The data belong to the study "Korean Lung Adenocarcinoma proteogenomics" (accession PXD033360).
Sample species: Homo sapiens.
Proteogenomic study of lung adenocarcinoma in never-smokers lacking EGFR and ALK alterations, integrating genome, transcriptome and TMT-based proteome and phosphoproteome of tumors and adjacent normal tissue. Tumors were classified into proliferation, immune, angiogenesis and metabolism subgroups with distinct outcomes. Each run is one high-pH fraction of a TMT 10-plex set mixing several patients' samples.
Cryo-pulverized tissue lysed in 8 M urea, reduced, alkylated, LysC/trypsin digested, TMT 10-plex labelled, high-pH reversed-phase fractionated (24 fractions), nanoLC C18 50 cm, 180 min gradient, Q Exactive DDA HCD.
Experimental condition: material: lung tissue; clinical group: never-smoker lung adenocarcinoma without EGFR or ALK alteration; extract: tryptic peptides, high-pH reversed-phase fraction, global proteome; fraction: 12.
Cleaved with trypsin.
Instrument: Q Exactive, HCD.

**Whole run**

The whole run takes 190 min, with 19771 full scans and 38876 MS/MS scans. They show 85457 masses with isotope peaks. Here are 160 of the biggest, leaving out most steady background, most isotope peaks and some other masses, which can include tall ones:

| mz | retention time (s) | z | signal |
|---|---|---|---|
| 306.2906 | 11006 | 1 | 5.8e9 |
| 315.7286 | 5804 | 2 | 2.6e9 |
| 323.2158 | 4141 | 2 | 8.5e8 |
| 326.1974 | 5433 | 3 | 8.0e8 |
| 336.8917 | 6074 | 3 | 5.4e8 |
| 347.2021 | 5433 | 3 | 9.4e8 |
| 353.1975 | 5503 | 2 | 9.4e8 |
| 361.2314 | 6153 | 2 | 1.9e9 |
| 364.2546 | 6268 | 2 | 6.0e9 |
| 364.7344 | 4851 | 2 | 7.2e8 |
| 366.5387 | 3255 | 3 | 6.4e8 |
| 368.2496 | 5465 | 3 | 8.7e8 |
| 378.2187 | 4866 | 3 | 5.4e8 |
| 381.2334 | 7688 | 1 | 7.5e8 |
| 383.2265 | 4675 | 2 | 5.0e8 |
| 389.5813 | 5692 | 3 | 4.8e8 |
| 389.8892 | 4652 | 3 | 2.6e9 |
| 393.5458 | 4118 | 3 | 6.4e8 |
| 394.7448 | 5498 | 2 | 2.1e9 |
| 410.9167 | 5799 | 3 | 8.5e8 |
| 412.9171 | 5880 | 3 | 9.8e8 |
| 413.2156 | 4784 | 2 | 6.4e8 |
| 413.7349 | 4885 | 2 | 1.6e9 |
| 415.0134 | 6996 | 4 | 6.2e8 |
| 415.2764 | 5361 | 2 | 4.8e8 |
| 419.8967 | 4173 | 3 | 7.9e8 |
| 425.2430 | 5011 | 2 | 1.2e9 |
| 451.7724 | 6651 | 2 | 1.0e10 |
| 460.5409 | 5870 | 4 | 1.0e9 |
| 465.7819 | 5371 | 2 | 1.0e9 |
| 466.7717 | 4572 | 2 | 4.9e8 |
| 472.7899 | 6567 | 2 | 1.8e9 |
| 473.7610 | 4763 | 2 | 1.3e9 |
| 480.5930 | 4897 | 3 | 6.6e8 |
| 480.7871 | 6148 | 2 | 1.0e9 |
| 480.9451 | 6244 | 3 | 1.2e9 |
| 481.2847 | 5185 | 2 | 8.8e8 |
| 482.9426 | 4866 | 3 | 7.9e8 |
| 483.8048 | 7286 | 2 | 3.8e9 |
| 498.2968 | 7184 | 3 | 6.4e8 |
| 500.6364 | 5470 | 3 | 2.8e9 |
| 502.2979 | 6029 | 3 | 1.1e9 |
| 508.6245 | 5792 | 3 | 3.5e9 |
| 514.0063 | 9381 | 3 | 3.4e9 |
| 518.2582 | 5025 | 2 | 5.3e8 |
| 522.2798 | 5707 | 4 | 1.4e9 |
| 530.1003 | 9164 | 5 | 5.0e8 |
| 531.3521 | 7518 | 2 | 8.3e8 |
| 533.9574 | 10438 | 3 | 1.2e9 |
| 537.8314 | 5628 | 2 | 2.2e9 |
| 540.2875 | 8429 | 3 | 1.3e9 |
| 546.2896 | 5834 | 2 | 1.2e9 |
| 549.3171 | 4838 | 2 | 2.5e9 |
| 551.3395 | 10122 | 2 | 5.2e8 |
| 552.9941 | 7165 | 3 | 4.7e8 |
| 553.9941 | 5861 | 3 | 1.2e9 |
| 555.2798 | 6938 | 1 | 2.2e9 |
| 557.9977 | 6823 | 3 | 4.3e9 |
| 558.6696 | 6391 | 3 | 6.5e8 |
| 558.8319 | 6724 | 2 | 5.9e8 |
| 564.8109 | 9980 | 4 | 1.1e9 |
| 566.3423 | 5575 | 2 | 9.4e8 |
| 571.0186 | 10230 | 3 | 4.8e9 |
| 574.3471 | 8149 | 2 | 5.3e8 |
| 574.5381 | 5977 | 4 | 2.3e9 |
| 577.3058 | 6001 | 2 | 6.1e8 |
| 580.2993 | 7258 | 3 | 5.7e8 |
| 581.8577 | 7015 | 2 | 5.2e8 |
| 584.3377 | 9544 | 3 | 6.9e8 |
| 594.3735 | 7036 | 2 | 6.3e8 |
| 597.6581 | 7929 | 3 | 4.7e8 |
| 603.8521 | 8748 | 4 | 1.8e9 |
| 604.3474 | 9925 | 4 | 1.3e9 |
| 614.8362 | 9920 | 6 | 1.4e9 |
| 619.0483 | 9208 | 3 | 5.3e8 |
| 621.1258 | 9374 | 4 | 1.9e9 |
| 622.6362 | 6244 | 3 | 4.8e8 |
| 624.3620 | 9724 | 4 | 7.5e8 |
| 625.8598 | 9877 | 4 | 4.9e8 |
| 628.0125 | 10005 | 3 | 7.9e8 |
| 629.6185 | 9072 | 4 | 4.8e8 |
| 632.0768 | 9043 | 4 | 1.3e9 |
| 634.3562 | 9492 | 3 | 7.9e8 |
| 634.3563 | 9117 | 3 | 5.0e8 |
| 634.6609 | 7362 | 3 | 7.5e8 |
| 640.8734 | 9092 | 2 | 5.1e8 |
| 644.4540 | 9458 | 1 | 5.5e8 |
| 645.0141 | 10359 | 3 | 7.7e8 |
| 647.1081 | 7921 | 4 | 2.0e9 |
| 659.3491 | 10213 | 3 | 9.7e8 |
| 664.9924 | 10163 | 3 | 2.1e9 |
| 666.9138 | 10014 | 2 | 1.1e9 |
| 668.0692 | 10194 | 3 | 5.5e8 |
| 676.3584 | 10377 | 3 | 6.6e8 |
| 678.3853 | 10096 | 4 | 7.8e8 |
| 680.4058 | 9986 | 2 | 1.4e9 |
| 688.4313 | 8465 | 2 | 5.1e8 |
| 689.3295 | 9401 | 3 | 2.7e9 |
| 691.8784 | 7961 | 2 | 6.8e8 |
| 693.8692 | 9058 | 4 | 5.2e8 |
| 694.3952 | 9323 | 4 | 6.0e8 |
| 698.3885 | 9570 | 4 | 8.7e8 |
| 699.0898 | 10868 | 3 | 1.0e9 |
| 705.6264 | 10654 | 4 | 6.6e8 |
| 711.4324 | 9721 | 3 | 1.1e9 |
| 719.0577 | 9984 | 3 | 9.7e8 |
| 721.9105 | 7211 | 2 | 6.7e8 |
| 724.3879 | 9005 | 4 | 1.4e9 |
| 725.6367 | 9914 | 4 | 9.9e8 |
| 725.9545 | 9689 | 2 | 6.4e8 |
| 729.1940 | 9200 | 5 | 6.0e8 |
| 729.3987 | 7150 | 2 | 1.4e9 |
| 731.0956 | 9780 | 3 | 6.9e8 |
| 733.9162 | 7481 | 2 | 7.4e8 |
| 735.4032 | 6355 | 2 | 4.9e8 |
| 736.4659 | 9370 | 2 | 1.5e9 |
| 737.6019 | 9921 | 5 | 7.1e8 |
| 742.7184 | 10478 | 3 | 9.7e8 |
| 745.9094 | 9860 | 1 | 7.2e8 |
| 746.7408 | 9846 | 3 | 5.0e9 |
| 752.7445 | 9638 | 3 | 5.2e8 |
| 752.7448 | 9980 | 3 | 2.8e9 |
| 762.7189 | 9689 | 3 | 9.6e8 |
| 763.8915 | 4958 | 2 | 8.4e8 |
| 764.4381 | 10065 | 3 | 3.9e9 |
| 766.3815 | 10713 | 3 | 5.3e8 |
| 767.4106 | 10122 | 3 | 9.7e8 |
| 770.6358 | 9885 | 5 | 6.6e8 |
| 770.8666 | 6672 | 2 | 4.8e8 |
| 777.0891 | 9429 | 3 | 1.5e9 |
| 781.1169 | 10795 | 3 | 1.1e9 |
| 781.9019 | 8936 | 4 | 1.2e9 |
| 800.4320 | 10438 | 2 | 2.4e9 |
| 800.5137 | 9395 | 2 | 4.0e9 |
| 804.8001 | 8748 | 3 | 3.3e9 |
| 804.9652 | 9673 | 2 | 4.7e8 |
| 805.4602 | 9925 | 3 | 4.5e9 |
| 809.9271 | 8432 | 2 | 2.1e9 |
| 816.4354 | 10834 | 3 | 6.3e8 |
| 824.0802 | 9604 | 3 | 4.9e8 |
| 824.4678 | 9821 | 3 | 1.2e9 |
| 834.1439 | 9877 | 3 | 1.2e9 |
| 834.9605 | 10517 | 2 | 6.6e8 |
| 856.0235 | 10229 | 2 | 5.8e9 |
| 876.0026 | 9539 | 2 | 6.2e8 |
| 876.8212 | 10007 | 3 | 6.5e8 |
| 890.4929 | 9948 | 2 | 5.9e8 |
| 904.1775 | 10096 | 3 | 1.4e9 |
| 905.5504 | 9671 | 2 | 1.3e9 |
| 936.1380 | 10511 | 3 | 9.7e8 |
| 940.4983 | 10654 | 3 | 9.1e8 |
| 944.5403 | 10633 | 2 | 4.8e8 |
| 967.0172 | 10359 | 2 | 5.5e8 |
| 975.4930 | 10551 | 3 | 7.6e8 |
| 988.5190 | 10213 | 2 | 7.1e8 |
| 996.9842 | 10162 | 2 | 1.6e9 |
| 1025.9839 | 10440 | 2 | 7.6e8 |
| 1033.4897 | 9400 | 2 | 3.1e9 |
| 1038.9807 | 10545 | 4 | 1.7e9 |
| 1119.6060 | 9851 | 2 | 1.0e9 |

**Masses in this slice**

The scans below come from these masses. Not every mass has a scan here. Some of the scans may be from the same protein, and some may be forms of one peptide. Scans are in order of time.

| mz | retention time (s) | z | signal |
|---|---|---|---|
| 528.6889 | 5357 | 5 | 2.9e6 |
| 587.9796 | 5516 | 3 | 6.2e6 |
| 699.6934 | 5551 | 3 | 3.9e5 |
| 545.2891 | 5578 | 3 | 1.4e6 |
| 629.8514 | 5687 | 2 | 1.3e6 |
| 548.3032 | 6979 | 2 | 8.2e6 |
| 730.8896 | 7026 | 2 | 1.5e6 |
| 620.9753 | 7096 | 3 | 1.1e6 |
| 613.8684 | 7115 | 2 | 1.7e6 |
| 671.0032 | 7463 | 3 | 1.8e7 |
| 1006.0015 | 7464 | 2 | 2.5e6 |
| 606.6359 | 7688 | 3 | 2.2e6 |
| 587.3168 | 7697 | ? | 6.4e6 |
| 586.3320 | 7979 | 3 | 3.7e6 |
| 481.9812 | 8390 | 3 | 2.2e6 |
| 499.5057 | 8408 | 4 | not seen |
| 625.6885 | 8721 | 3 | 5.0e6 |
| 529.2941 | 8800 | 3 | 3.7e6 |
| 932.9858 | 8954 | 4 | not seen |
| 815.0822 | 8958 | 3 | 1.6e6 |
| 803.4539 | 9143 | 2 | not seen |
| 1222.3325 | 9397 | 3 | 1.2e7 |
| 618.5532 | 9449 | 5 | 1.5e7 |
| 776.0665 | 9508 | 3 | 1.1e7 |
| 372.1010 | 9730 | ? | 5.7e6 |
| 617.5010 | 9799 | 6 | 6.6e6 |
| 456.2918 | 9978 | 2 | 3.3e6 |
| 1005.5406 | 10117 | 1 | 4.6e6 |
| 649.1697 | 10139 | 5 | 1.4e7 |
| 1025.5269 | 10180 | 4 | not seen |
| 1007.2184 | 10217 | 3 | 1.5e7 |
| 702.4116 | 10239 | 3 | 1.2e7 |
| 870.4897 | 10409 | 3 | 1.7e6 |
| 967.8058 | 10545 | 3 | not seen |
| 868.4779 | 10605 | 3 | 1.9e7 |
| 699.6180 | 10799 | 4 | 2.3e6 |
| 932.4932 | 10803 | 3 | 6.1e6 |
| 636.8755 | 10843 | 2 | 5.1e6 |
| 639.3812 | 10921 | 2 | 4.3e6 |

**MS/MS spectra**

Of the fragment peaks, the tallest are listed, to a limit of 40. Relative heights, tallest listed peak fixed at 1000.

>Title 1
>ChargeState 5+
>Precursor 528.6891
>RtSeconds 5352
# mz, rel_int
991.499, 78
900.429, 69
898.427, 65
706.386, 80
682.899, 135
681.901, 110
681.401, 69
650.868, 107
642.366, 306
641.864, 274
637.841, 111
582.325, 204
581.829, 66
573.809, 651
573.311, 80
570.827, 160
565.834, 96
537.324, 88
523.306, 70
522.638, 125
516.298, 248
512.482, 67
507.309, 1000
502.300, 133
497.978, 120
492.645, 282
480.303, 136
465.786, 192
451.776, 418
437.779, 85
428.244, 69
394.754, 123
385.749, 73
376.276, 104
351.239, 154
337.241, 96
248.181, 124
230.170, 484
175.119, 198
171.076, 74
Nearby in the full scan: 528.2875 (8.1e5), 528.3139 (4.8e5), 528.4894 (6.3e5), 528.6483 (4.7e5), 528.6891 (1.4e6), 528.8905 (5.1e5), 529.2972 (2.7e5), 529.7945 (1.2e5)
Assignment: (+229.16)-NK(+229.16)SNEDQSM(+15.99)GNWQIK(+229.16)R via the M+1 peak 0.90
Assigned peaks: y1 (175.119), y5++ (480.303), y6++ (537.324), y7++ (565.834), b2++ (351.239), b3++ (394.754), b4++ (451.776), b5++ (516.298), b6++ (573.809), b7++ (637.841), b3-H2O++ (385.749), intact tag (230.170)

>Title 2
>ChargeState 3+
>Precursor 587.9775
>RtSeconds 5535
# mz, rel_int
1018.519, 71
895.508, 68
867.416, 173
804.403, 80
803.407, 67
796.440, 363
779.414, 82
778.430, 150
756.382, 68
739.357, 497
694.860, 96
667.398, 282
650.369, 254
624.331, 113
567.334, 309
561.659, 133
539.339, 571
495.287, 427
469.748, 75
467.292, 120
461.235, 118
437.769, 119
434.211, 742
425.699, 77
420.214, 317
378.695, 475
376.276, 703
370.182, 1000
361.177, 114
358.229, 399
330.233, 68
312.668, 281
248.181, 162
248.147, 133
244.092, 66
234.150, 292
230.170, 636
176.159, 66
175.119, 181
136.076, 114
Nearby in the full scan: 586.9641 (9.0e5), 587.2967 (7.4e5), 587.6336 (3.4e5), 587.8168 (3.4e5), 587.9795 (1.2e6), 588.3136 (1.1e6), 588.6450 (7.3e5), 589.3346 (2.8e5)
Assignment: (+229.16)-QHEDQVEQYK(+229.16) 0.99
Assigned peaks: y1 (376.276), y2 (539.339), y3 (667.398), y4 (796.440), y5 (895.508), b1 (358.229), b2 (495.287), b2++ (248.147), b3 (624.331), b3++ (312.668), b4 (739.357), b4++ (370.182), b5 (867.416), b5++ (434.211), y3-NH3 (650.369), y4-H2O (778.430), y4-NH3 (779.414), b4-H2O++ (361.177), b5-NH3++ (425.699), a1 (330.233), a2 (467.292), internal DQ (244.092), imm. Y (136.076), intact tag (230.170)

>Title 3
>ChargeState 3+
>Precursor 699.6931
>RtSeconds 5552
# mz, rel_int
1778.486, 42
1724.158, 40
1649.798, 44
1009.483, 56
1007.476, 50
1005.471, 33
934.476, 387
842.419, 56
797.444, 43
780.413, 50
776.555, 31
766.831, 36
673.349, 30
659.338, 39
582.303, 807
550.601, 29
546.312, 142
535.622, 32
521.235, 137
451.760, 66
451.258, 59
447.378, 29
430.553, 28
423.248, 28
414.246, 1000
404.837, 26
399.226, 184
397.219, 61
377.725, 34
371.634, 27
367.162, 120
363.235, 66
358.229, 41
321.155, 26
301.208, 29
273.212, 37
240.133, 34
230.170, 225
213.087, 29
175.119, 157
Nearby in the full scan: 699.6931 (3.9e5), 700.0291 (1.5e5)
Assignment: (+229.16)-AGPARDPGPDPGPGPDPAAR 0.90
Assigned peaks: y1 (175.119), y4 (414.246), y10 (934.476), b1 (301.208), b2 (358.229), b6 (797.444), b6++ (399.226), b10++ (582.303), b12++ (659.338), b16++ (842.419), y4-NH3 (397.219), a1 (273.212), internal DP (213.087), internal PAA (240.133), internal DPGP (367.162), internal PGPDPG (521.235), intact tag (230.170)

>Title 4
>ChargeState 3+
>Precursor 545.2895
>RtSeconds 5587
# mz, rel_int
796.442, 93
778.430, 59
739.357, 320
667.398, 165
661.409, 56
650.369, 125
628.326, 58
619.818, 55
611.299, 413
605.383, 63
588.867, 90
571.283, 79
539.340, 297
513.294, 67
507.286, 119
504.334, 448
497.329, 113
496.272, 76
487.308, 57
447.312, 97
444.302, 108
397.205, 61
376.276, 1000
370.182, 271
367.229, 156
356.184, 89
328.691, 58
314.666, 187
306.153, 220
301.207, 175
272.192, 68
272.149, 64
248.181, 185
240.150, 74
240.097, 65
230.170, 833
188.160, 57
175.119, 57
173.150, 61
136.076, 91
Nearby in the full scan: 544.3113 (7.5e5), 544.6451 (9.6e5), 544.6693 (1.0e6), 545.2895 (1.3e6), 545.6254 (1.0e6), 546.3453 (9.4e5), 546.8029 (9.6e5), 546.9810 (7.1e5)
Compared with scan 2, this peptide measures about 128.06 Da lighter. The peaks in common include scan 2's y1, y2, y3 and y4. Moved by the same mass, divided by the ion's charge: scan 2's b2 to 367.229 (b1 here), b3 to 496.272 (b2 here), b4 to 611.299 (b3 here), b4++ to 306.153 (b3++ here), b5 to 739.357 (b4 here).
Assignment: (+229.16)-HEDQVEQYK(+229.16) 0.99
Assigned peaks: y1 (376.276), y2 (539.340), y3 (667.398), y4 (796.442), b1 (367.229), b2 (496.272), b3 (611.299), b3++ (306.153), b4 (739.357), b4++ (370.182), y3-NH3 (650.369), y4-H2O (778.430), imm. Y (136.076), intact tag (230.170)

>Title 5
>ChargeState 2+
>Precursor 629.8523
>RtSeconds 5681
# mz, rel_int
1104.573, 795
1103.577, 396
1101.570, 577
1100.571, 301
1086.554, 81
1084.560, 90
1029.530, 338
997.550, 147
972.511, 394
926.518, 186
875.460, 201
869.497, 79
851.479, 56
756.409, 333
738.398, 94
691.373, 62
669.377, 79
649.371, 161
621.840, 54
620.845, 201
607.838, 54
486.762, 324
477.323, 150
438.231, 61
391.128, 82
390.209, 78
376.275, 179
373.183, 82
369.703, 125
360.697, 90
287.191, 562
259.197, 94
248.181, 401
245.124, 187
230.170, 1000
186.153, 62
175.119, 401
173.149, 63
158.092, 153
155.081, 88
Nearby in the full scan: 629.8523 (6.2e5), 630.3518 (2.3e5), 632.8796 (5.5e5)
Assignment: (+229.16)-GPPSTSLGASR 0.99
Assigned peaks: y1 (175.119), y4 (390.209), y7 (691.373), y9 (875.460), y9++ (438.231), y10 (972.511), y10++ (486.762), b1 (287.191), b5 (669.377), b6 (756.409), b7 (869.497), b8 (926.518), b9 (997.550), y1-NH3 (158.092), y2-NH3 (245.124), y4-NH3 (373.183), b6-H2O (738.398), b7-H2O (851.479), a1 (259.197), prec-H2O++ (620.845), intact tag (230.170)

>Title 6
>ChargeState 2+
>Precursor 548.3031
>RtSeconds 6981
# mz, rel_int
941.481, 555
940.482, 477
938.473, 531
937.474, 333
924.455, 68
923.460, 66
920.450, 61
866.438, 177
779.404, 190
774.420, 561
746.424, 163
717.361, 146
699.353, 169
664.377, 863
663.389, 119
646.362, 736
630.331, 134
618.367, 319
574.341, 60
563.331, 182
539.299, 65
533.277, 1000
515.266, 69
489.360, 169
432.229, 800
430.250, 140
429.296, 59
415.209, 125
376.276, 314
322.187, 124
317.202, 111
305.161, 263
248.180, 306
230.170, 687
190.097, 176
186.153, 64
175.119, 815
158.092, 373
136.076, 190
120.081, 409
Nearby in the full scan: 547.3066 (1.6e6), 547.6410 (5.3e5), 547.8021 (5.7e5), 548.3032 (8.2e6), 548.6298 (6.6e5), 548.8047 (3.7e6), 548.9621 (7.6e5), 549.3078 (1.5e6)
Assignment: (+229.16)-SDTLQFR 0.99
Assigned peaks: y1 (175.119), y2 (322.187), y4 (563.331), y5 (664.377), y6 (779.404), b1 (317.202), b2 (432.229), b3 (533.277), b4 (646.362), b5 (774.420), y1-NH3 (158.092), y2-NH3 (305.161), b3-H2O (515.266), a4 (618.367), a5 (746.424), prec-H2O++ (539.299), imm. F (120.081), intact tag (230.170)

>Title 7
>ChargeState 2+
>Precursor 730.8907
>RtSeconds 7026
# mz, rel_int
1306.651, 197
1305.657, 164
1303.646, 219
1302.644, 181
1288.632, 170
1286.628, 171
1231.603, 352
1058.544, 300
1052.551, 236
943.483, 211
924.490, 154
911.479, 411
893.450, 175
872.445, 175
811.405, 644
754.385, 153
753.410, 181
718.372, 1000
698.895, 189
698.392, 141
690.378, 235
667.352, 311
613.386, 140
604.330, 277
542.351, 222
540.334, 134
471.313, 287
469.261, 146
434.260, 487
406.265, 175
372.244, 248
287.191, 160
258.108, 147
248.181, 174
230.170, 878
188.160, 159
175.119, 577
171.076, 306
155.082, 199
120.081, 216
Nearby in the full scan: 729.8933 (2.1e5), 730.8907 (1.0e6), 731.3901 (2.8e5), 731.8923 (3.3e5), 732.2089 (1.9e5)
Assignment: (+229.16)-E(-18.01)QVANSAFVER 0.90
Assigned peaks: y1 (175.119), y8 (893.450), b2 (469.261), b5 (753.410), b7 (911.479), b8 (1058.544), a3 (540.334), imm. F (120.081), intact tag (230.170)

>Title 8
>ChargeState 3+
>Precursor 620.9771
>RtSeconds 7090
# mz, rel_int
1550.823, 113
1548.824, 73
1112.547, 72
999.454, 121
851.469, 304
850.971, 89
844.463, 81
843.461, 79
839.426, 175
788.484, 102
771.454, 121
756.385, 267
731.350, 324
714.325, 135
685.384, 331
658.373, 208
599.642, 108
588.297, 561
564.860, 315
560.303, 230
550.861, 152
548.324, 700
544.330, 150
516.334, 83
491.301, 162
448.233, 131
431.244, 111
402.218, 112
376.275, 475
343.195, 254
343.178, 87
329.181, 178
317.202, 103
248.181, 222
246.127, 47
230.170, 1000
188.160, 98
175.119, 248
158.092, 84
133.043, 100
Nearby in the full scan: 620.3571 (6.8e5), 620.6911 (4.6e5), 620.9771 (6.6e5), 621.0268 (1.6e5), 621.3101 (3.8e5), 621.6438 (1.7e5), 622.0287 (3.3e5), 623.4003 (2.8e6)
Assignment: (+229.16)-DGWPAM(+15.99)C(+57.02)IHGDK(+229.16) 0.99
Assigned peaks: y1 (376.275), y2 (491.301), y3 (548.324), y4 (685.384), y4++ (343.195), b2 (402.218), b3 (588.297), b5 (756.385), b6-CH4SO (839.426), b7-CH4SO (999.454), a1 (317.202), a3 (560.303), prec-CH4SO+++ (599.642), imm. C(cam) (133.043), intact tag (230.170)

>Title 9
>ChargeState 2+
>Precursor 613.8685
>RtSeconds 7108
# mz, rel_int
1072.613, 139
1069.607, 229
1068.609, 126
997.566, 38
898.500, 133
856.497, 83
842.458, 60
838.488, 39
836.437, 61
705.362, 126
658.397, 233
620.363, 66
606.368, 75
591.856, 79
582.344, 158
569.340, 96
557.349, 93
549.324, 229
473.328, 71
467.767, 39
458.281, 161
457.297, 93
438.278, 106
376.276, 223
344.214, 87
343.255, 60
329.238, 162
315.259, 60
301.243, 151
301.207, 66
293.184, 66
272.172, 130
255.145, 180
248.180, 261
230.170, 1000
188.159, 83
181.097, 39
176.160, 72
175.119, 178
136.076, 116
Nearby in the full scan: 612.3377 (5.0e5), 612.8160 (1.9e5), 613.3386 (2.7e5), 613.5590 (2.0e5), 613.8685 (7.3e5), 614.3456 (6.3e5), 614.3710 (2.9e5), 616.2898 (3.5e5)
Assignment: (+229.16)-VEVTPTVPR 0.99
Assigned peaks: y1 (175.119), y2 (272.172), y5 (569.340), y8 (898.500), b1 (329.238), b2 (458.281), b3 (557.349), b4 (658.397), b6 (856.497), y2-NH3 (255.145), b6-H2O (838.488), a1 (301.243), intact tag (230.170)

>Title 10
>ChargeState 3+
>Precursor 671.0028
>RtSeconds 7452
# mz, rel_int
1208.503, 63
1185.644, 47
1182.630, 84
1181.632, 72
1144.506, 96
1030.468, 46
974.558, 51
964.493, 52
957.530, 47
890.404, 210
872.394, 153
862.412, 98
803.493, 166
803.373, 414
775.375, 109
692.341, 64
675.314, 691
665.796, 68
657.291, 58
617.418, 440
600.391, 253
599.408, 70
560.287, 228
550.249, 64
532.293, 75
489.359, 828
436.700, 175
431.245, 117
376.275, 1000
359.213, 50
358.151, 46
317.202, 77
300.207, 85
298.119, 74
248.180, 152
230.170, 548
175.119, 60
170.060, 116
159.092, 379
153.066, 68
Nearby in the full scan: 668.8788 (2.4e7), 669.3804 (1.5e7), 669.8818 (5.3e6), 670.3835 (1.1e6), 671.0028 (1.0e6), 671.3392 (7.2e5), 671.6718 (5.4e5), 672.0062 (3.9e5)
Assignment: (+229.16)-SNEDQSM(+15.99)GNWQIK(+229.16) 0.99
Assigned peaks: y1 (376.275), y2 (489.359), y3 (617.418), y4 (803.493), y6 (974.558), b1 (317.202), b2 (431.245), b3 (560.287), b4 (675.314), b5 (803.373), b6 (890.404), b9 (1208.503), y3-H2O (599.408), y3-NH3 (600.391), y6-NH3 (957.530), b6-H2O (872.394), b8-CH4SO (1030.468), b9-CH4SO (1144.506), a3 (532.293), a5 (775.375), a6 (862.412), internal GNW (358.151), imm. W (159.092), intact tag (230.170)

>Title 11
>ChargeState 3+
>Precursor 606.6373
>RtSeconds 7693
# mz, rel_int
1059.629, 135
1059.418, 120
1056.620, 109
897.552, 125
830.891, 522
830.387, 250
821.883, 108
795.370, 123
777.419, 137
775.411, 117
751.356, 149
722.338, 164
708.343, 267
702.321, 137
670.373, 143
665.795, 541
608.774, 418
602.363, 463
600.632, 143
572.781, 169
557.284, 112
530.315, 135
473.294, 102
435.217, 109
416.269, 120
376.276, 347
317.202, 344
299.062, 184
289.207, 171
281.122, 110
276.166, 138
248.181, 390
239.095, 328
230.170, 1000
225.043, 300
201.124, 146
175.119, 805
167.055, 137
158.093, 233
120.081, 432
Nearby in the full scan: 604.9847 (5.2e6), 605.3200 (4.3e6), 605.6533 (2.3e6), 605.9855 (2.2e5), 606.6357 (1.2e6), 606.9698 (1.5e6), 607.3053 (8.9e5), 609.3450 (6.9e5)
Assignment: (+229.16)-SVGGSGGGSFGDNLVTR, carrying a sodium ion in place of a proton (+21.982 Da) at an undetermined site 0.90
Assigned peaks: y1 (175.119), y2 (276.166), y5 (602.363), y16++ (751.356), b1 (317.202), b2 (416.269), b3 (473.294), b4 (530.315), y1-NH3 (158.093), y6-NH3 (722.338), a1 (289.207), prec-H2O+++ (600.632), imm. F (120.081), intact tag (230.170)

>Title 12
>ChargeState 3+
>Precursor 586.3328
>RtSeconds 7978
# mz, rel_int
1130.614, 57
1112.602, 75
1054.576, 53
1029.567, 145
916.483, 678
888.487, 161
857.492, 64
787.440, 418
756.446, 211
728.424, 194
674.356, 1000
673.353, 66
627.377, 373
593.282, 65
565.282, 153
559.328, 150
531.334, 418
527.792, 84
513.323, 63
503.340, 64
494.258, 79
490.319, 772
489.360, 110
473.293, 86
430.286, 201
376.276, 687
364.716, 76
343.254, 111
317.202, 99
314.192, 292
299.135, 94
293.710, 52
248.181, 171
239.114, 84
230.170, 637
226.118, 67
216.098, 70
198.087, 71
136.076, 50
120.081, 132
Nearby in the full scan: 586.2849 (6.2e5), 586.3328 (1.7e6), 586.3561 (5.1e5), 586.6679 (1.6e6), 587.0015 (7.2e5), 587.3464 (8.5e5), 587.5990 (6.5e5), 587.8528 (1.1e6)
Assignment: (+229.16)-SLEDLQ(+0.98)LTHNK(+229.16) 0.99
Assigned peaks: y1 (376.276), y2 (490.319), y3 (627.377), y3++ (314.192), y4 (728.424), y4++ (364.716), b1 (317.202), b2 (430.286), b3 (559.328), b4 (674.356), b5 (787.440), b6 (916.483), b7 (1029.567), b8 (1130.614), y2-NH3 (473.293), b8-H2O (1112.602), a3 (531.334), a6 (888.487), internal TH (239.114), intact tag (230.170)

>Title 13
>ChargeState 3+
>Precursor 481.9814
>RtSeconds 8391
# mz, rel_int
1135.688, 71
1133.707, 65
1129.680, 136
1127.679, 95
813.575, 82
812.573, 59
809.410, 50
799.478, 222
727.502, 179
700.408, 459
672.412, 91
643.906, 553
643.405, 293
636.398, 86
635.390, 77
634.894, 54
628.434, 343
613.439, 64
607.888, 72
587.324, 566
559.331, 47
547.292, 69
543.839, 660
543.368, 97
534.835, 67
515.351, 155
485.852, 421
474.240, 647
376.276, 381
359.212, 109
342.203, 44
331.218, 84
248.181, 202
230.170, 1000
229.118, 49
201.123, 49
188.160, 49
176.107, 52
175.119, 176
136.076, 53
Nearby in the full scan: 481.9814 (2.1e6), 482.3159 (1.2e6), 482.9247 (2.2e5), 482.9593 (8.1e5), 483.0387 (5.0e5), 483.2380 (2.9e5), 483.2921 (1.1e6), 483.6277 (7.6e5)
Assignment: (+229.16)-EDLLVLRK(+229.16) 0.99
Assigned peaks: y1 (376.276), y6++ (485.852), y7++ (543.368), b1 (359.212), b2 (474.240), b3 (587.324), b4 (700.408), b5 (799.478), b7++ (534.835), y2-NH3 (515.351), y3-NH3 (628.434), y4-NH3 (727.502), a1 (331.218), a3 (559.331), a4 (672.412), internal DL-CO (201.123), internal DL (229.118), internal DLL (342.203), intact tag (230.170)

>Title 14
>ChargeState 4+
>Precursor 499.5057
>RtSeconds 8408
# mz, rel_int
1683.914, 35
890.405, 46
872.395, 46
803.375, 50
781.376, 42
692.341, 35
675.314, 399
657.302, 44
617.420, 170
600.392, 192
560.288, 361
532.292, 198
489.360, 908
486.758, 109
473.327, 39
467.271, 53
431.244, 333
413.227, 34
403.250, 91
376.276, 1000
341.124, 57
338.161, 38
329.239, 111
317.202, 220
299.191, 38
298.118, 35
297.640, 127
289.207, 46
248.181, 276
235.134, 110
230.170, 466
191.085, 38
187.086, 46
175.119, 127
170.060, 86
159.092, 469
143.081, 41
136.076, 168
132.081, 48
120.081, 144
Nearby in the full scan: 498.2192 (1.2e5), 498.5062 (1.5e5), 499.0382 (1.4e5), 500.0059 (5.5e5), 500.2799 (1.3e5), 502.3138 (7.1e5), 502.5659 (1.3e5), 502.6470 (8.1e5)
Compared with scan 10, this peptide measures about 15.99 Da lighter. Recurring here: scan 10's b2, b3, b4, b5, b6, y1, y2 and y3.
Assignment: (+229.16)-SNEDQSMGNWQIK(+229.16) 0.99
Assigned peaks: y1 (376.276), y2 (489.360), y3 (617.420), b1 (317.202), b2 (431.244), b3 (560.288), b4 (675.314), b5 (803.375), b6 (890.405), y3-NH3 (600.392), b4-H2O (657.302), b6-H2O (872.395), a1 (289.207), a2 (403.250), a3 (532.292), imm. W (159.092), intact tag (230.170)

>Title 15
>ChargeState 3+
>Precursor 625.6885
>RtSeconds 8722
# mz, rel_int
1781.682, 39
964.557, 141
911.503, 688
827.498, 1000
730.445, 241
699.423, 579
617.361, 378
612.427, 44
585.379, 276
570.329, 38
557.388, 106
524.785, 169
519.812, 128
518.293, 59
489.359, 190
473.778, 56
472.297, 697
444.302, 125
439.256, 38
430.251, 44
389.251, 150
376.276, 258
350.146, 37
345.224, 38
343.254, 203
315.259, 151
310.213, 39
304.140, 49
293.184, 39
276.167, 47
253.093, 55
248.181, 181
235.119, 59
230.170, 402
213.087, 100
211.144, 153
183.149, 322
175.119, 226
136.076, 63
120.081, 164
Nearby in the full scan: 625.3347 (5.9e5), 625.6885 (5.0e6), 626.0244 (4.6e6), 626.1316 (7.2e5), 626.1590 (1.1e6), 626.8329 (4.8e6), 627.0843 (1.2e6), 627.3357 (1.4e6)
Assignment: (+229.16)-LEINPDHPIVETLR 0.99
Assigned peaks: y1 (175.119), y3 (389.251), y4 (518.293), y5 (617.361), y6 (730.445), y7 (827.498), y8 (964.557), b1 (343.254), b2 (472.297), b3 (585.379), b4 (699.423), b6 (911.503), b7++ (524.785), y8-H2O++ (473.778), a1 (315.259), a2 (444.302), a3 (557.388), internal PI-CO (183.149), internal PI (211.144), internal PD (213.087), internal HP (235.119), internal DH (253.093), internal PIV (310.213), internal PDH (350.146), internal PIVE (439.256), intact tag (230.170)

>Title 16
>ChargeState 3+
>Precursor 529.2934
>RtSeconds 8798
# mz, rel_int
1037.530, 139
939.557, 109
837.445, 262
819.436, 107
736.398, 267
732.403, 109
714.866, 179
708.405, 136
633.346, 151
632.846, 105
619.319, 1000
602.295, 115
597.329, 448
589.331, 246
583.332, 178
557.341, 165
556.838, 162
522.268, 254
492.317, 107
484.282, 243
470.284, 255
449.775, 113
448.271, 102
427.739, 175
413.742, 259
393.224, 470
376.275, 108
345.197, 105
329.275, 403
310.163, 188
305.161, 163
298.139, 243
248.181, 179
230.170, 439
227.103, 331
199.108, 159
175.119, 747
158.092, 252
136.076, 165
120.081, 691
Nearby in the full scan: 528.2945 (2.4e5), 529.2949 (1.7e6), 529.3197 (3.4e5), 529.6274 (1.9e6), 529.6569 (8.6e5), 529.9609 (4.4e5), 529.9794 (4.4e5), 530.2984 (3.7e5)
Assignment: (+229.16)-YRGFTIPEAFR 0.99
Assigned peaks: y1 (175.119), y3 (393.224), y4 (522.268), y5 (619.319), y5++ (310.163), y6 (732.403), b5++ (427.739), b6++ (484.282), b8++ (597.329), b9++ (632.846), y1-NH3 (158.092), y2-NH3 (305.161), y5-NH3 (602.295), b3-NH3 (589.331), b4-NH3 (736.398), b5-NH3 (837.445), internal PE-CO (199.108), internal PE (227.103), internal PEA (298.139), imm. F (120.081), imm. Y (136.076), intact tag (230.170), b9++ M+1 (633.346)

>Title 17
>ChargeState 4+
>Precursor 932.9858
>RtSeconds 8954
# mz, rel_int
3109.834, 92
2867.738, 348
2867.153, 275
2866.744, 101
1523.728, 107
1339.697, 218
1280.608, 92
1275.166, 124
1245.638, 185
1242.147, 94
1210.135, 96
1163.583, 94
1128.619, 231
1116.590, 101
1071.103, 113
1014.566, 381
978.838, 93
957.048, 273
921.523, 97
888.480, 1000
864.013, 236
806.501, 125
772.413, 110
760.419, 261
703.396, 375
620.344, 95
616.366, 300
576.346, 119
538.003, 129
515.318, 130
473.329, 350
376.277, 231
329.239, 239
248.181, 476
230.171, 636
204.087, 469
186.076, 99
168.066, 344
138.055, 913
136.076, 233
Assignment: (+229.16)-VWTSGQVEEYDLDADDINSRVEM(+15.99)K(+229.16)PK(+229.16) via the M+1 peak 0.90
Assigned peaks: y1 (376.277), y2 (473.329), y17++ (1242.147), b1 (329.239), b2 (515.318), b3 (616.366), b4 (703.396), b5 (760.419), b6 (888.480), b8 (1116.590), b9 (1245.638), b11 (1523.728), imm. Y (136.076), intact tag (230.171)

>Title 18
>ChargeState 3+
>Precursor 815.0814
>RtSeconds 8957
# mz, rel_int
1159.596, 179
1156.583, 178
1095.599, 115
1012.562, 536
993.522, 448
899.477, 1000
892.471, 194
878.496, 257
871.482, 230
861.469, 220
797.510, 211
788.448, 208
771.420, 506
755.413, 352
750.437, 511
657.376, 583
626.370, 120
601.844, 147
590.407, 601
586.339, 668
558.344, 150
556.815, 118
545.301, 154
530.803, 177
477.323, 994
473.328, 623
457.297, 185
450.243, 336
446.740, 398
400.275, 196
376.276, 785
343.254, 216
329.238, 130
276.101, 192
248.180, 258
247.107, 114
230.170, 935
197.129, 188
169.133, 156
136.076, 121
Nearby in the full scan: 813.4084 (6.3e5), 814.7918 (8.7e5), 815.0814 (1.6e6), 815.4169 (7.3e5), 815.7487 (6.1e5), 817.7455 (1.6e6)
Assignment: (+229.16)-INEANQLM(+15.99)QYDQC(+57.02)LTK(+229.16) 0.99
Assigned peaks: y1 (376.276), y2 (477.323), y3 (590.407), y4 (750.437), y5 (878.496), y6 (993.522), y7 (1156.583), b1 (343.254), b2 (457.297), b3 (586.339), b4 (657.376), b5 (771.420), b6 (899.477), b7 (1012.562), b8 (1159.596), y5-NH3 (861.469), b8-CH4SO (1095.599), a3 (558.344), a6 (871.482), internal M(+15.99)Q (276.101), imm. Y (136.076), intact tag (230.170)

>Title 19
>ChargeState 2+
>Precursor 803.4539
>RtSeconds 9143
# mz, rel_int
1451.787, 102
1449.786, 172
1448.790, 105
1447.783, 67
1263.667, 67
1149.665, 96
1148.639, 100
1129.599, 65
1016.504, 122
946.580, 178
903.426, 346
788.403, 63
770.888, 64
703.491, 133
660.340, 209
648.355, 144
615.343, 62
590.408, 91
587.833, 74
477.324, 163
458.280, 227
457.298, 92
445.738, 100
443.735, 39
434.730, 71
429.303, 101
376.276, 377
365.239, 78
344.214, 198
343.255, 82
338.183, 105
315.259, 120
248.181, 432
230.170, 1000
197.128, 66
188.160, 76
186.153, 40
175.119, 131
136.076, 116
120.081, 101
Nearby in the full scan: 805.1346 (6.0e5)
Assignment: (+229.16)-LDSDGADLLTK(+229.16) 0.90
Assigned peaks: y1 (376.276), y2 (477.324), y3 (590.408), y4 (703.491), y7 (946.580), y9 (1148.639), y10 (1263.667), b1 (343.255), b2 (458.280), b4 (660.340), b6 (788.403), b7 (903.426), b8 (1016.504), b9 (1129.599), a1 (315.259), intact tag (230.170)

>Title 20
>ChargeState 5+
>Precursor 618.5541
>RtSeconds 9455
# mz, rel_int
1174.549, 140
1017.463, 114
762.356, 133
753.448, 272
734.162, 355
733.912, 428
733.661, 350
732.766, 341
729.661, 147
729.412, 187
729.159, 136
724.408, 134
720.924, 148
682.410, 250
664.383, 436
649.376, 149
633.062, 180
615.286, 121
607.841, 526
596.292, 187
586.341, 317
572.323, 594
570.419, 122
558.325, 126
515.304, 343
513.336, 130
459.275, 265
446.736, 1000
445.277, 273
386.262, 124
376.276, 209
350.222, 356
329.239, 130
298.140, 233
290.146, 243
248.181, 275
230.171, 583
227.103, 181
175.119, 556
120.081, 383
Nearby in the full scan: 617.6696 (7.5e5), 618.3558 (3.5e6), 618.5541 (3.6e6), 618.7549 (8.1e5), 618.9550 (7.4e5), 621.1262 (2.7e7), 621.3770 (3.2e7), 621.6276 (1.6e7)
Assignment: (+229.16)-VVRDAFPEAIIVK(+229.16)PSDIFGREDR via the M+1 peak 0.99
Assigned peaks: y1 (175.119), y2 (290.146), y7++ (446.736), y10++ (596.292), y17+++ (724.408), b1 (329.239), b4++ (350.222), b6++ (459.275), b8++ (572.323), b9++ (607.841), b10++ (664.383), b11++ (720.924), b13+++ (633.062), b16+++ (732.766), y5-NH3 (615.286), y6-NH3 (762.356), y10-NH3 (1174.549), b4-NH3 (682.410), b5-NH3 (753.448), internal PE (227.103), internal PEA (298.140), internal IVK(+229.16) (570.419), imm. F (120.081), intact tag (230.171)

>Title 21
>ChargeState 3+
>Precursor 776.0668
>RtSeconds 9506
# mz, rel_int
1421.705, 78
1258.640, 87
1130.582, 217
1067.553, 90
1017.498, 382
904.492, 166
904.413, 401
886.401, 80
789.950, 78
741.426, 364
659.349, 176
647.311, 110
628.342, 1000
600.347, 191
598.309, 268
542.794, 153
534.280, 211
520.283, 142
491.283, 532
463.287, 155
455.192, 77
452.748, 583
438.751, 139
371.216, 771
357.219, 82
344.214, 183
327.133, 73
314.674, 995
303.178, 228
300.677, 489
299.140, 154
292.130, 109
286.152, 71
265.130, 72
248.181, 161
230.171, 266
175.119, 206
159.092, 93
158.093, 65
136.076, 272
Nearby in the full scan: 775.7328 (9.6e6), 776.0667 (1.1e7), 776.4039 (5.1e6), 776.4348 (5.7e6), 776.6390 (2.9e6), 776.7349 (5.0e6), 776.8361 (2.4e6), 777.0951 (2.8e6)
Assignment: (+229.16)-NFHIYYQLLEGASQEQR via the M+1 peak 0.99
Assigned peaks: y1 (175.119), y2 (303.178), y5 (647.311), y8 (904.413), y9 (1017.498), y10 (1130.582), y11 (1258.640), y12 (1421.705), b1 (344.214), b2 (491.283), b3 (628.342), b3++ (314.674), b4 (741.426), b4++ (371.216), b5 (904.492), b5++ (452.748), b6 (1067.553), b6++ (534.280), b7++ (598.309), y1-NH3 (158.093), y2-NH3 (286.152), y8-H2O (886.401), a2 (463.287), a3 (600.347), internal YQ (292.130), internal YY-CO (299.140), internal YY (327.133), internal YYQ (455.192), imm. Y (136.076), intact tag (230.171)

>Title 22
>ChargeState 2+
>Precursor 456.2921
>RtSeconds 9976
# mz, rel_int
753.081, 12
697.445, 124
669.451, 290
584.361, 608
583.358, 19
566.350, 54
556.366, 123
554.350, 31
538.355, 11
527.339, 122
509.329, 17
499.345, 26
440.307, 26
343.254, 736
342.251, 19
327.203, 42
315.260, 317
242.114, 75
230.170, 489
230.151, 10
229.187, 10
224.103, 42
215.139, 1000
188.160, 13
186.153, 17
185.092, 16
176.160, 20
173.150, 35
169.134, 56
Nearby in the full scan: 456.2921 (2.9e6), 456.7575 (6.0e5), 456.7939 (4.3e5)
Assignment: (+229.16)-LPSGLPV 0.95
Assigned peaks: y2 (215.139), b1 (343.254), b2 (440.307), b3 (527.339), b4 (584.361), b5 (697.445), b3-H2O (509.329), b4-H2O (566.350), a1 (315.260), a3 (499.345), a4 (556.366), a5 (669.451), internal PS (185.092), internal PSG-H2O (224.103), internal PSG (242.114), intact tag (230.170)

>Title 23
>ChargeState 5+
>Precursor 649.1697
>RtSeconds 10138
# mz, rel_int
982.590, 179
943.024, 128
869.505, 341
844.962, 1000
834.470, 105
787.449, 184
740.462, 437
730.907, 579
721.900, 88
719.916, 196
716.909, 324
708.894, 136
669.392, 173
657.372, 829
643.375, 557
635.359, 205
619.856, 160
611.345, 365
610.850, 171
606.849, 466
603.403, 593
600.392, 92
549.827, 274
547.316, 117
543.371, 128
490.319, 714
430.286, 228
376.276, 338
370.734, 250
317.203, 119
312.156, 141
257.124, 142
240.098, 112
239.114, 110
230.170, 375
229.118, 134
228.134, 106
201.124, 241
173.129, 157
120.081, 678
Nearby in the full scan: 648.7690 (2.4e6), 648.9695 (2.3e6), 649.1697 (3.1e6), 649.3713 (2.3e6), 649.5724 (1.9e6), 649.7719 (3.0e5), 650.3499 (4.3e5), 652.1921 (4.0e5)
Assignment: (+229.16)-SLIGVRNENTFLDLTVQQIEHLNK(+229.16) via the M+2 peak 0.99
Assigned peaks: y1 (376.276), y2 (490.319), y3 (603.403), y4 (740.462), y4++ (370.734), y5 (869.505), y6 (982.590), y8++ (619.856), y9++ (669.392), y10++ (719.916), b1 (317.203), b2 (430.286), b3 (543.371), b4 (600.392), b8++ (549.827), b9++ (606.849), b10++ (657.372), b11++ (730.907), b12++ (787.449), b13++ (844.962), y7-NH3++ (547.316), y8-H2O++ (610.850), y8-NH3++ (611.345), b11-H2O++ (721.900), b15-H2O++ (943.024), internal TV-CO (173.129), internal TV (201.124), internal VQ (228.134), internal LD (229.118), internal QQ (257.124), imm. F (120.081), intact tag (230.170)

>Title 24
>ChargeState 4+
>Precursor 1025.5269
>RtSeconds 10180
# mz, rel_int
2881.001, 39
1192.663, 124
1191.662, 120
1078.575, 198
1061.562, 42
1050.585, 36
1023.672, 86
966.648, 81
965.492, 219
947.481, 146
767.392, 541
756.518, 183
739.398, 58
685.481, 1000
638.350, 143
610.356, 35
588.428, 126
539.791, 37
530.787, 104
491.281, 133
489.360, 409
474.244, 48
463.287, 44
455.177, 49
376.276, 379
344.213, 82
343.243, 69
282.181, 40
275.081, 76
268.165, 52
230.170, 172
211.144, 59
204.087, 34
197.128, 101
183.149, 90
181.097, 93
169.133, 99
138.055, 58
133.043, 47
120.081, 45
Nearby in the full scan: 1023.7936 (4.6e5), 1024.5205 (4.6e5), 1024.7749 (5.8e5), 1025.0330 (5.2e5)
Assignment: (+229.16)-NFFEPTLLC(+57.02)NVTQDM(+15.99)LC(+57.02)THEETFGPLAPVIK(+229.16) via the M+3 peak 0.85
Assigned peaks: y1 (376.276), y2 (489.360), y3 (588.428), y4 (685.481), y4++ (343.243), y5 (756.518), y7 (966.648), y8 (1023.672), b1 (344.213), b2 (491.281), b3 (638.350), b4 (767.392), b6 (965.492), b7 (1078.575), b8 (1191.662), b6-H2O (947.481), a2 (463.287), a3 (610.356), a4 (739.398), a7 (1050.585), internal PV-CO (169.133), internal PL-CO (183.149), internal PV (197.128), internal PL (211.144), internal GPL (268.165), internal C(+57.02)N (275.081), internal PLA (282.181), imm. F (120.081), imm. C(cam) (133.043), intact tag (230.170), b8 M+1 (1192.663)

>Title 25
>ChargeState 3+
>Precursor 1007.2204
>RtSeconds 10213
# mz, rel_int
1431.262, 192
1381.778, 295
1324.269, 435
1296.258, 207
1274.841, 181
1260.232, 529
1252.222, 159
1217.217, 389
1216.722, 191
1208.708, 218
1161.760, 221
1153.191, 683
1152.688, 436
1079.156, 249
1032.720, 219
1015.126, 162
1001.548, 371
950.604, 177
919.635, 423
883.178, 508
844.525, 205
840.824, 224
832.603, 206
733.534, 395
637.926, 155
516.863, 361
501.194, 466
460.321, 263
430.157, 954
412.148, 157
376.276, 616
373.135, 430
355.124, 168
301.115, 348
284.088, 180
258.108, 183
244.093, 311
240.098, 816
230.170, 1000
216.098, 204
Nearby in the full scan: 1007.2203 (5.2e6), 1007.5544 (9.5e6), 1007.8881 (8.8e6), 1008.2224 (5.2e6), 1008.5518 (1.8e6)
Assignment: (+42.01)-SQDGASQFQEVIRQELELSVK(+229.16)K(+229.16) 0.99
Assigned peaks: y1 (376.276), y2 (733.534), y3 (832.603), y4 (919.635), y4++ (460.321), y5 (1032.720), y5++ (516.863), y6 (1161.760), y7 (1274.841), y7++ (637.926), y10++ (844.525), y12++ (950.604), y13++ (1015.126), y14++ (1079.156), y15++ (1152.688), y16++ (1216.722), y17++ (1260.232), y19++ (1324.269), y19+++ (883.178), y20++ (1381.778), b2 (258.108), b3 (373.135), b4 (430.157), b5 (501.194), b2-H2O (240.098), b3-H2O (355.124), b4-H2O (412.148), prec-NH3+++ (1001.548), internal SQ (216.098), internal QD (244.093), internal QDG (301.115), intact tag (230.170), y15++ M+1 (1153.191), y16++ M+1 (1217.217)

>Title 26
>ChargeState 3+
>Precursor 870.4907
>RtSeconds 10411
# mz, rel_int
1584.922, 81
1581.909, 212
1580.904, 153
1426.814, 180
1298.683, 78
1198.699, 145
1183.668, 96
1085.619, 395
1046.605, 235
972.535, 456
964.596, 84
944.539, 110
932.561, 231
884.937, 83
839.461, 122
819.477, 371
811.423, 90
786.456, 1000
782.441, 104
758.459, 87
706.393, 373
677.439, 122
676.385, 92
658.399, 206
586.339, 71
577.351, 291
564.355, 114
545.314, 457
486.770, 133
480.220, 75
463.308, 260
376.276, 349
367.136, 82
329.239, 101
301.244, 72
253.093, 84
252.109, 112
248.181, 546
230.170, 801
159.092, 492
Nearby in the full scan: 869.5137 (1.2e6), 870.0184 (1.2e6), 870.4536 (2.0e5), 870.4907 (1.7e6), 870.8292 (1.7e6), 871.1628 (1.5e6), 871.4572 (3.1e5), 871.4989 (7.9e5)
Assignment: (+229.16)-VTDLQWLILDHNLLENSK(+229.16) 0.99
Assigned peaks: y1 (376.276), y2 (463.308), y3 (577.351), y4 (706.393), y5 (819.477), y6 (932.561), y7 (1046.605), y8 (1183.668), y9 (1298.683), b1 (329.239), b3 (545.314), b4 (658.399), b5 (786.456), b6 (972.535), b7 (1085.619), b8 (1198.699), b10 (1426.814), b11++ (782.441), b12++ (839.461), a1 (301.244), a5 (758.459), a6 (944.539), internal HN (252.109), internal DH (253.093), internal DHN (367.136), internal LDHN (480.220), imm. W (159.092), intact tag (230.170)

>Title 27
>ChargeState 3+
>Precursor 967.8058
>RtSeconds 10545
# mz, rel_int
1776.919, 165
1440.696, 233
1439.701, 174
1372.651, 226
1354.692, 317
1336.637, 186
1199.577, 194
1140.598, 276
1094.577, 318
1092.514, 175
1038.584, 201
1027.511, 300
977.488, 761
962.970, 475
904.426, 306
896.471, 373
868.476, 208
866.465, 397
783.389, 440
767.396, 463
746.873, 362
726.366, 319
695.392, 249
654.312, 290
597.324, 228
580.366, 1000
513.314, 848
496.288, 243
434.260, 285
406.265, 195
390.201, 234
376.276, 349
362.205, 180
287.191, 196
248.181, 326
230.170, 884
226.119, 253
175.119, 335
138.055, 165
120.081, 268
Assignment: (+229.16)-C(+57.02)TYLVLDEADRMLDMGFEPQIR 0.99
Assigned peaks: y1 (175.119), y4 (513.314), y8 (977.488), y9 (1092.514), y11 (1336.637), y12++ (746.873), y15++ (904.426), b1 (390.201), b3 (654.312), b4 (767.396), b5 (866.465), b7 (1094.577), b11++ (783.389), b14++ (962.970), y4-NH3 (496.288), a1 (362.205), internal PQ (226.119), imm. F (120.081), intact tag (230.170)

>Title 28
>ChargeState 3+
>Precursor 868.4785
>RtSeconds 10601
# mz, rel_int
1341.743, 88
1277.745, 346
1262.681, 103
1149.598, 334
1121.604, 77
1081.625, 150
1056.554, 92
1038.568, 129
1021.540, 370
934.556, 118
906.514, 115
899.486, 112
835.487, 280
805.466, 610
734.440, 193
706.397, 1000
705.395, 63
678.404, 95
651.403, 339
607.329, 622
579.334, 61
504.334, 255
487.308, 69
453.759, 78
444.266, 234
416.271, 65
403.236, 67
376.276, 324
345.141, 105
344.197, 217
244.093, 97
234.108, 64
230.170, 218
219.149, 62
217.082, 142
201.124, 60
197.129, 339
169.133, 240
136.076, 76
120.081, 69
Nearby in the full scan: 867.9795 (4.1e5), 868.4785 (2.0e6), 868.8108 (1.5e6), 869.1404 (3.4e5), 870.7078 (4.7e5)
Assignment: (+229.16)-DVYVVTDQIPVFVTM(+15.99)FQK(+229.16) 0.99
Assigned peaks: y1 (376.276), y2 (504.334), y3 (651.403), y5 (899.486), y9 (1341.743), b2 (444.266), b3 (607.329), b4 (706.397), b5 (805.466), b6 (906.514), b7 (1021.540), b8 (1149.598), b9 (1262.681), y2-NH3 (487.308), y4-CH4SO (734.440), y5-CH4SO (835.487), y6-CH4SO (934.556), y7-CH4SO (1081.625), y9-CH4SO (1277.745), y17-NH3++ (1121.604), a2 (416.271), a3 (579.334), a4 (678.404), internal PV-CO (169.133), internal PV (197.129), internal VT (201.124), internal TD (217.082), internal DQ (244.093), internal PVF (344.197), internal TDQ (345.141), imm. F (120.081), imm. Y (136.076), intact tag (230.170)

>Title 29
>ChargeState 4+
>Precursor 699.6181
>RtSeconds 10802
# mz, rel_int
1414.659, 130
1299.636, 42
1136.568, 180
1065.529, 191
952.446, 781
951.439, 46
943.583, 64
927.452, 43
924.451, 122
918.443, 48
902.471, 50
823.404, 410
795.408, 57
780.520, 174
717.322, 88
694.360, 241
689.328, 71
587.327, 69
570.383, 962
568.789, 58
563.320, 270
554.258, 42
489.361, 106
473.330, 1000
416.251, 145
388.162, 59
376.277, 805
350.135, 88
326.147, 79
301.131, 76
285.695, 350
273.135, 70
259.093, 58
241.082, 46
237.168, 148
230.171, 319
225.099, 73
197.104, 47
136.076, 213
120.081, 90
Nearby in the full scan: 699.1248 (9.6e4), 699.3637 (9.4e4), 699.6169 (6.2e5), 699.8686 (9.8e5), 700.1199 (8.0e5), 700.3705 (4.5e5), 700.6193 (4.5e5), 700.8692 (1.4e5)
Assignment: (+229.16)-WFMEEIAYDITSHYPLPPK(+229.16) 0.99
Assigned peaks: y1 (376.277), y2 (473.330), y2++ (237.168), y3 (570.383), y3++ (285.695), y5 (780.520), y6 (943.583), b1 (416.251), b2 (563.320), b3 (694.360), b4 (823.404), b5 (952.446), b6 (1065.529), b7 (1136.568), b8 (1299.636), b9 (1414.659), a4 (795.408), a5 (924.451), internal SH-CO (197.104), internal SH (225.099), internal EE-H2O (241.082), internal EE (259.093), internal HY-CO (273.135), internal HY (301.131), internal TSH (326.147), internal AYD (350.135), internal SHY (388.162), imm. F (120.081), imm. Y (136.076), intact tag (230.171)

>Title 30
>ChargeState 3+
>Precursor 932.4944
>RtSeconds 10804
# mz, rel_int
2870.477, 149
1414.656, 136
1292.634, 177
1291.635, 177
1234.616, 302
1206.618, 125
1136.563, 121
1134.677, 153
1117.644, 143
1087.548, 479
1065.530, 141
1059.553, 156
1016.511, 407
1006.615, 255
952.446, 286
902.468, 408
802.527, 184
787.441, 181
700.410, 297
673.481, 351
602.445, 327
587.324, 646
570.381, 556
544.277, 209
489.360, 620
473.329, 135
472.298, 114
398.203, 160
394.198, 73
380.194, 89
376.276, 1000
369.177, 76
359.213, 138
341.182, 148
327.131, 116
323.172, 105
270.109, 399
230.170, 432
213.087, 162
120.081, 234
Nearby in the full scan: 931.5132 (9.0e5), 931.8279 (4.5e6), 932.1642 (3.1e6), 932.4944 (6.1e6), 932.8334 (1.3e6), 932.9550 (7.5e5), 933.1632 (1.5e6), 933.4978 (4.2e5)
The same neutral mass as scan 29, in a different charge state and at about the same time. The peaks in common include scan 29's b5, b6, b7, b9, y1, y2 and y3.
Assignment: (+229.16)-WFMEEIAYDITSHYPLPPK(+229.16) 0.90
Assigned peaks: y1 (376.276), y2 (473.329), y3 (570.381), y6++ (472.298), b5 (952.446), b6 (1065.530), b7 (1136.563), b9 (1414.656), imm. F (120.081), intact tag (230.170)

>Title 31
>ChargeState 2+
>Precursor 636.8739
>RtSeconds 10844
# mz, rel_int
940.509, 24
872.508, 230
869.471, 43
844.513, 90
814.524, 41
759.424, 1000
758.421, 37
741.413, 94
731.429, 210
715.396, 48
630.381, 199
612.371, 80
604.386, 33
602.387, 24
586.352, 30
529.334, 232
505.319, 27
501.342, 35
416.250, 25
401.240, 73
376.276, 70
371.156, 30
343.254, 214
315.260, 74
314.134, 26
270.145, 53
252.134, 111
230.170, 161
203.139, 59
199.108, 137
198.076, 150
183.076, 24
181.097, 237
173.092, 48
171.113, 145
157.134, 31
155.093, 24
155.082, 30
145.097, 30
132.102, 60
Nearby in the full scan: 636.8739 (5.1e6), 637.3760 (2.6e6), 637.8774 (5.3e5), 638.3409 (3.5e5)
Assignment: none found

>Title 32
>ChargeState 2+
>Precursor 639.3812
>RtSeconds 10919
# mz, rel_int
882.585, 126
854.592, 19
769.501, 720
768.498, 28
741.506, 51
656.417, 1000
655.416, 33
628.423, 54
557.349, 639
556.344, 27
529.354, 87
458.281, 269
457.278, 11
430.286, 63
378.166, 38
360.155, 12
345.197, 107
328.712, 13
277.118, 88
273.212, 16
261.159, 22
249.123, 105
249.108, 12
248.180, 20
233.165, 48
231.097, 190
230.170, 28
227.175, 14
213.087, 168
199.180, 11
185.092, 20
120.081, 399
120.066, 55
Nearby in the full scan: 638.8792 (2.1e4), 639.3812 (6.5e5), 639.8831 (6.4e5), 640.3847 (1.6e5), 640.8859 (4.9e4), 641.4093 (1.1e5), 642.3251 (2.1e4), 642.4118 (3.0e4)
Assignment: (+229.16)-DLVVLLFET 0.99
Assigned peaks: y1 (120.066), y2 (249.108), b1 (345.197), b2 (458.281), b3 (557.349), b4 (656.417), b5 (769.501), b6 (882.585), y2-H2O (231.097), y3-H2O (378.166), a2 (430.286), a3 (529.354), a4 (628.423), a5 (741.506), a6 (854.592), internal LL-CO (199.180), internal LL (227.175), internal LF-CO (233.165), internal FE-CO (249.123), internal LF (261.159), internal FE (277.118), imm. F (120.081), intact tag (230.170)

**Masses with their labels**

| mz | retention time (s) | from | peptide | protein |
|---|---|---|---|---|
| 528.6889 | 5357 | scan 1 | (+229.16)-NK(+229.16)SNEDQSM(+15.99)GNWQIK(+229.16)R via the M+1 peak | LMNA |
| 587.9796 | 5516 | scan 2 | (+229.16)-QHEDQVEQYK(+229.16) | LMNA |
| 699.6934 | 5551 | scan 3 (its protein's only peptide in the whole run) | (+229.16)-AGPARDPGPDPGPGPDPAAR | TRIM65 (rests on one peptide) |
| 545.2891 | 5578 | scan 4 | (+229.16)-HEDQVEQYK(+229.16) | LMNA |
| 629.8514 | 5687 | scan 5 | (+229.16)-GPPSTSLGASR | MYO1F |
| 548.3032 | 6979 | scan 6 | (+229.16)-SDTLQFR | MYO1F |
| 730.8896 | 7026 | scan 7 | (+229.16)-E(-18.01)QVANSAFVER | HSP90AB1 (or a close relative) |
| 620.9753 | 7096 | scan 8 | (+229.16)-DGWPAM(+15.99)C(+57.02)IHGDK(+229.16) | DDX17 |
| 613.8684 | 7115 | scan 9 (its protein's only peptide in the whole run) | (+229.16)-VEVTPTVPR | HYCC2 (rests on one peptide) |
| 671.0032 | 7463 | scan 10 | (+229.16)-SNEDQSM(+15.99)GNWQIK(+229.16) | LMNA |
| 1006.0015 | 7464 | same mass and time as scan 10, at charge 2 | (+229.16)-SNEDQSM(+15.99)GNWQIK(+229.16) | LMNA |
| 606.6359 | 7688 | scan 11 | (+229.16)-SVGGSGGGSFGDNLVTR, carrying a sodium ion in place of a proton (+21.982 Da) at an undetermined site | LMNA |
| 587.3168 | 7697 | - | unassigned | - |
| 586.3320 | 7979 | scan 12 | (+229.16)-SLEDLQ(+0.98)LTHNK(+229.16) | LUM |
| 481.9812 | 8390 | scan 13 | (+229.16)-EDLLVLRK(+229.16) | STAG1 |
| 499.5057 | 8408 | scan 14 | (+229.16)-SNEDQSMGNWQIK(+229.16) | LMNA |
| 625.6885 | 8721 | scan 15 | (+229.16)-LEINPDHPIVETLR | HSP90AB1 |
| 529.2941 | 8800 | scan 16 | (+229.16)-YRGFTIPEAFR | CLIC1 |
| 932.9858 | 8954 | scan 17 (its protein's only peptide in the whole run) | (+229.16)-VWTSGQVEEYDLDADDINSRVEM(+15.99)K(+229.16)PK(+229.16) via the M+1 peak | AQP1 (rests on one peptide) |
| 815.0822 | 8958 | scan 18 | (+229.16)-INEANQLM(+15.99)QYDQC(+57.02)LTK(+229.16) | GALNT7 |
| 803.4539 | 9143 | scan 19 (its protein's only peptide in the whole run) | (+229.16)-LDSDGADLLTK(+229.16) | CDK16 (rests on one peptide) |
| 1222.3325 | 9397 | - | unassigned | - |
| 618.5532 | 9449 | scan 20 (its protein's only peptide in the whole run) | (+229.16)-VVRDAFPEAIIVK(+229.16)PSDIFGREDR via the M+1 peak | NDUFA9 (rests on one peptide) |
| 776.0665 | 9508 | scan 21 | (+229.16)-NFHIYYQLLEGASQEQR via the M+1 peak | MYO1F |
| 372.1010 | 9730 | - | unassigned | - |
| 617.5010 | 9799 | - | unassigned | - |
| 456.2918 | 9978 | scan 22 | (+229.16)-LPSGLPV | LUM |
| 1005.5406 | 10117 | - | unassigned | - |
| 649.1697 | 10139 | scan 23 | (+229.16)-SLIGVRNENTFLDLTVQQIEHLNK(+229.16) via the M+2 peak | UGP2 |
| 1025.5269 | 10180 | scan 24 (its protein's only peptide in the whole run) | (+229.16)-NFFEPTLLC(+57.02)NVTQDM(+15.99)LC(+57.02)THEETFGPLAPVIK(+229.16) via the M+3 peak | ALDH5A1 (rests on one peptide) |
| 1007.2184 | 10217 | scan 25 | (+42.01)-SQDGASQFQEVIRQELELSVK(+229.16)K(+229.16) | UGP2 |
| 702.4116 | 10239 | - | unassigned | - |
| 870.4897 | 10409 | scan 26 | (+229.16)-VTDLQWLILDHNLLENSK(+229.16) | LUM |
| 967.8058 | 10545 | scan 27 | (+229.16)-C(+57.02)TYLVLDEADRMLDMGFEPQIR | DDX17 |
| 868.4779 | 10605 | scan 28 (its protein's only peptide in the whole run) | (+229.16)-DVYVVTDQIPVFVTM(+15.99)FQK(+229.16) | GPNMB (rests on one peptide) |
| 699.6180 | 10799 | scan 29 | (+229.16)-WFMEEIAYDITSHYPLPPK(+229.16) | GALNT7 |
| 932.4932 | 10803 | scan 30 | (+229.16)-WFMEEIAYDITSHYPLPPK(+229.16) | GALNT7 |
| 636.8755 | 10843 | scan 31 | unassigned | - |
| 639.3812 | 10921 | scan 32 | (+229.16)-DLVVLLFET | HSP90AB1 (or a close relative) |

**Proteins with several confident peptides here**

- Scans 1, 2, 4, 10, 11 and 14: 5 peptides of Prelamin-A/C (LMNA, P02545). These scans cover residues 251-260, 456-471 and 628-644 of its 664 residues.
- Scans 5, 6 and 21: 3 peptides of Unconventional myosin-If (MYO1F, O00160). These scans cover residues 206-222, 872-878 and 983-993 of its 1098 residues.
- Scans 7, 15 and 32: 3 peptides of Heat shock protein HSP 90-beta (HSP90AB1, P08238). These scans cover residues 492-502, 626-639 and 653-661 of its 724 residues. 2 of the peptides could also come from a close relative.
- Scans 8 and 27: 2 peptides of Probable ATP-dependent RNA helicase DDX17 (DDX17, Q92841). These scans cover residues 319-340 and 441-452 of its 729 residues.
- Scans 12, 22 and 26: 3 peptides of Lumican (LUM, P51884). These scans cover residues 89-106, 138-148 and 199-205 of its 338 residues.
- Scans 18, 29 and 30: 2 peptides of N-acetylgalactosaminyltransferase 7 (GALNT7, Q86SF2). These scans cover residues 512-530 and 573-588 of its 657 residues.
- Scans 23 and 25: 2 peptides of UTP--glucose-1-phosphate uridylyltransferase (UGP2, Q16851). These scans cover residues 13-34 and 128-151 of its 508 residues.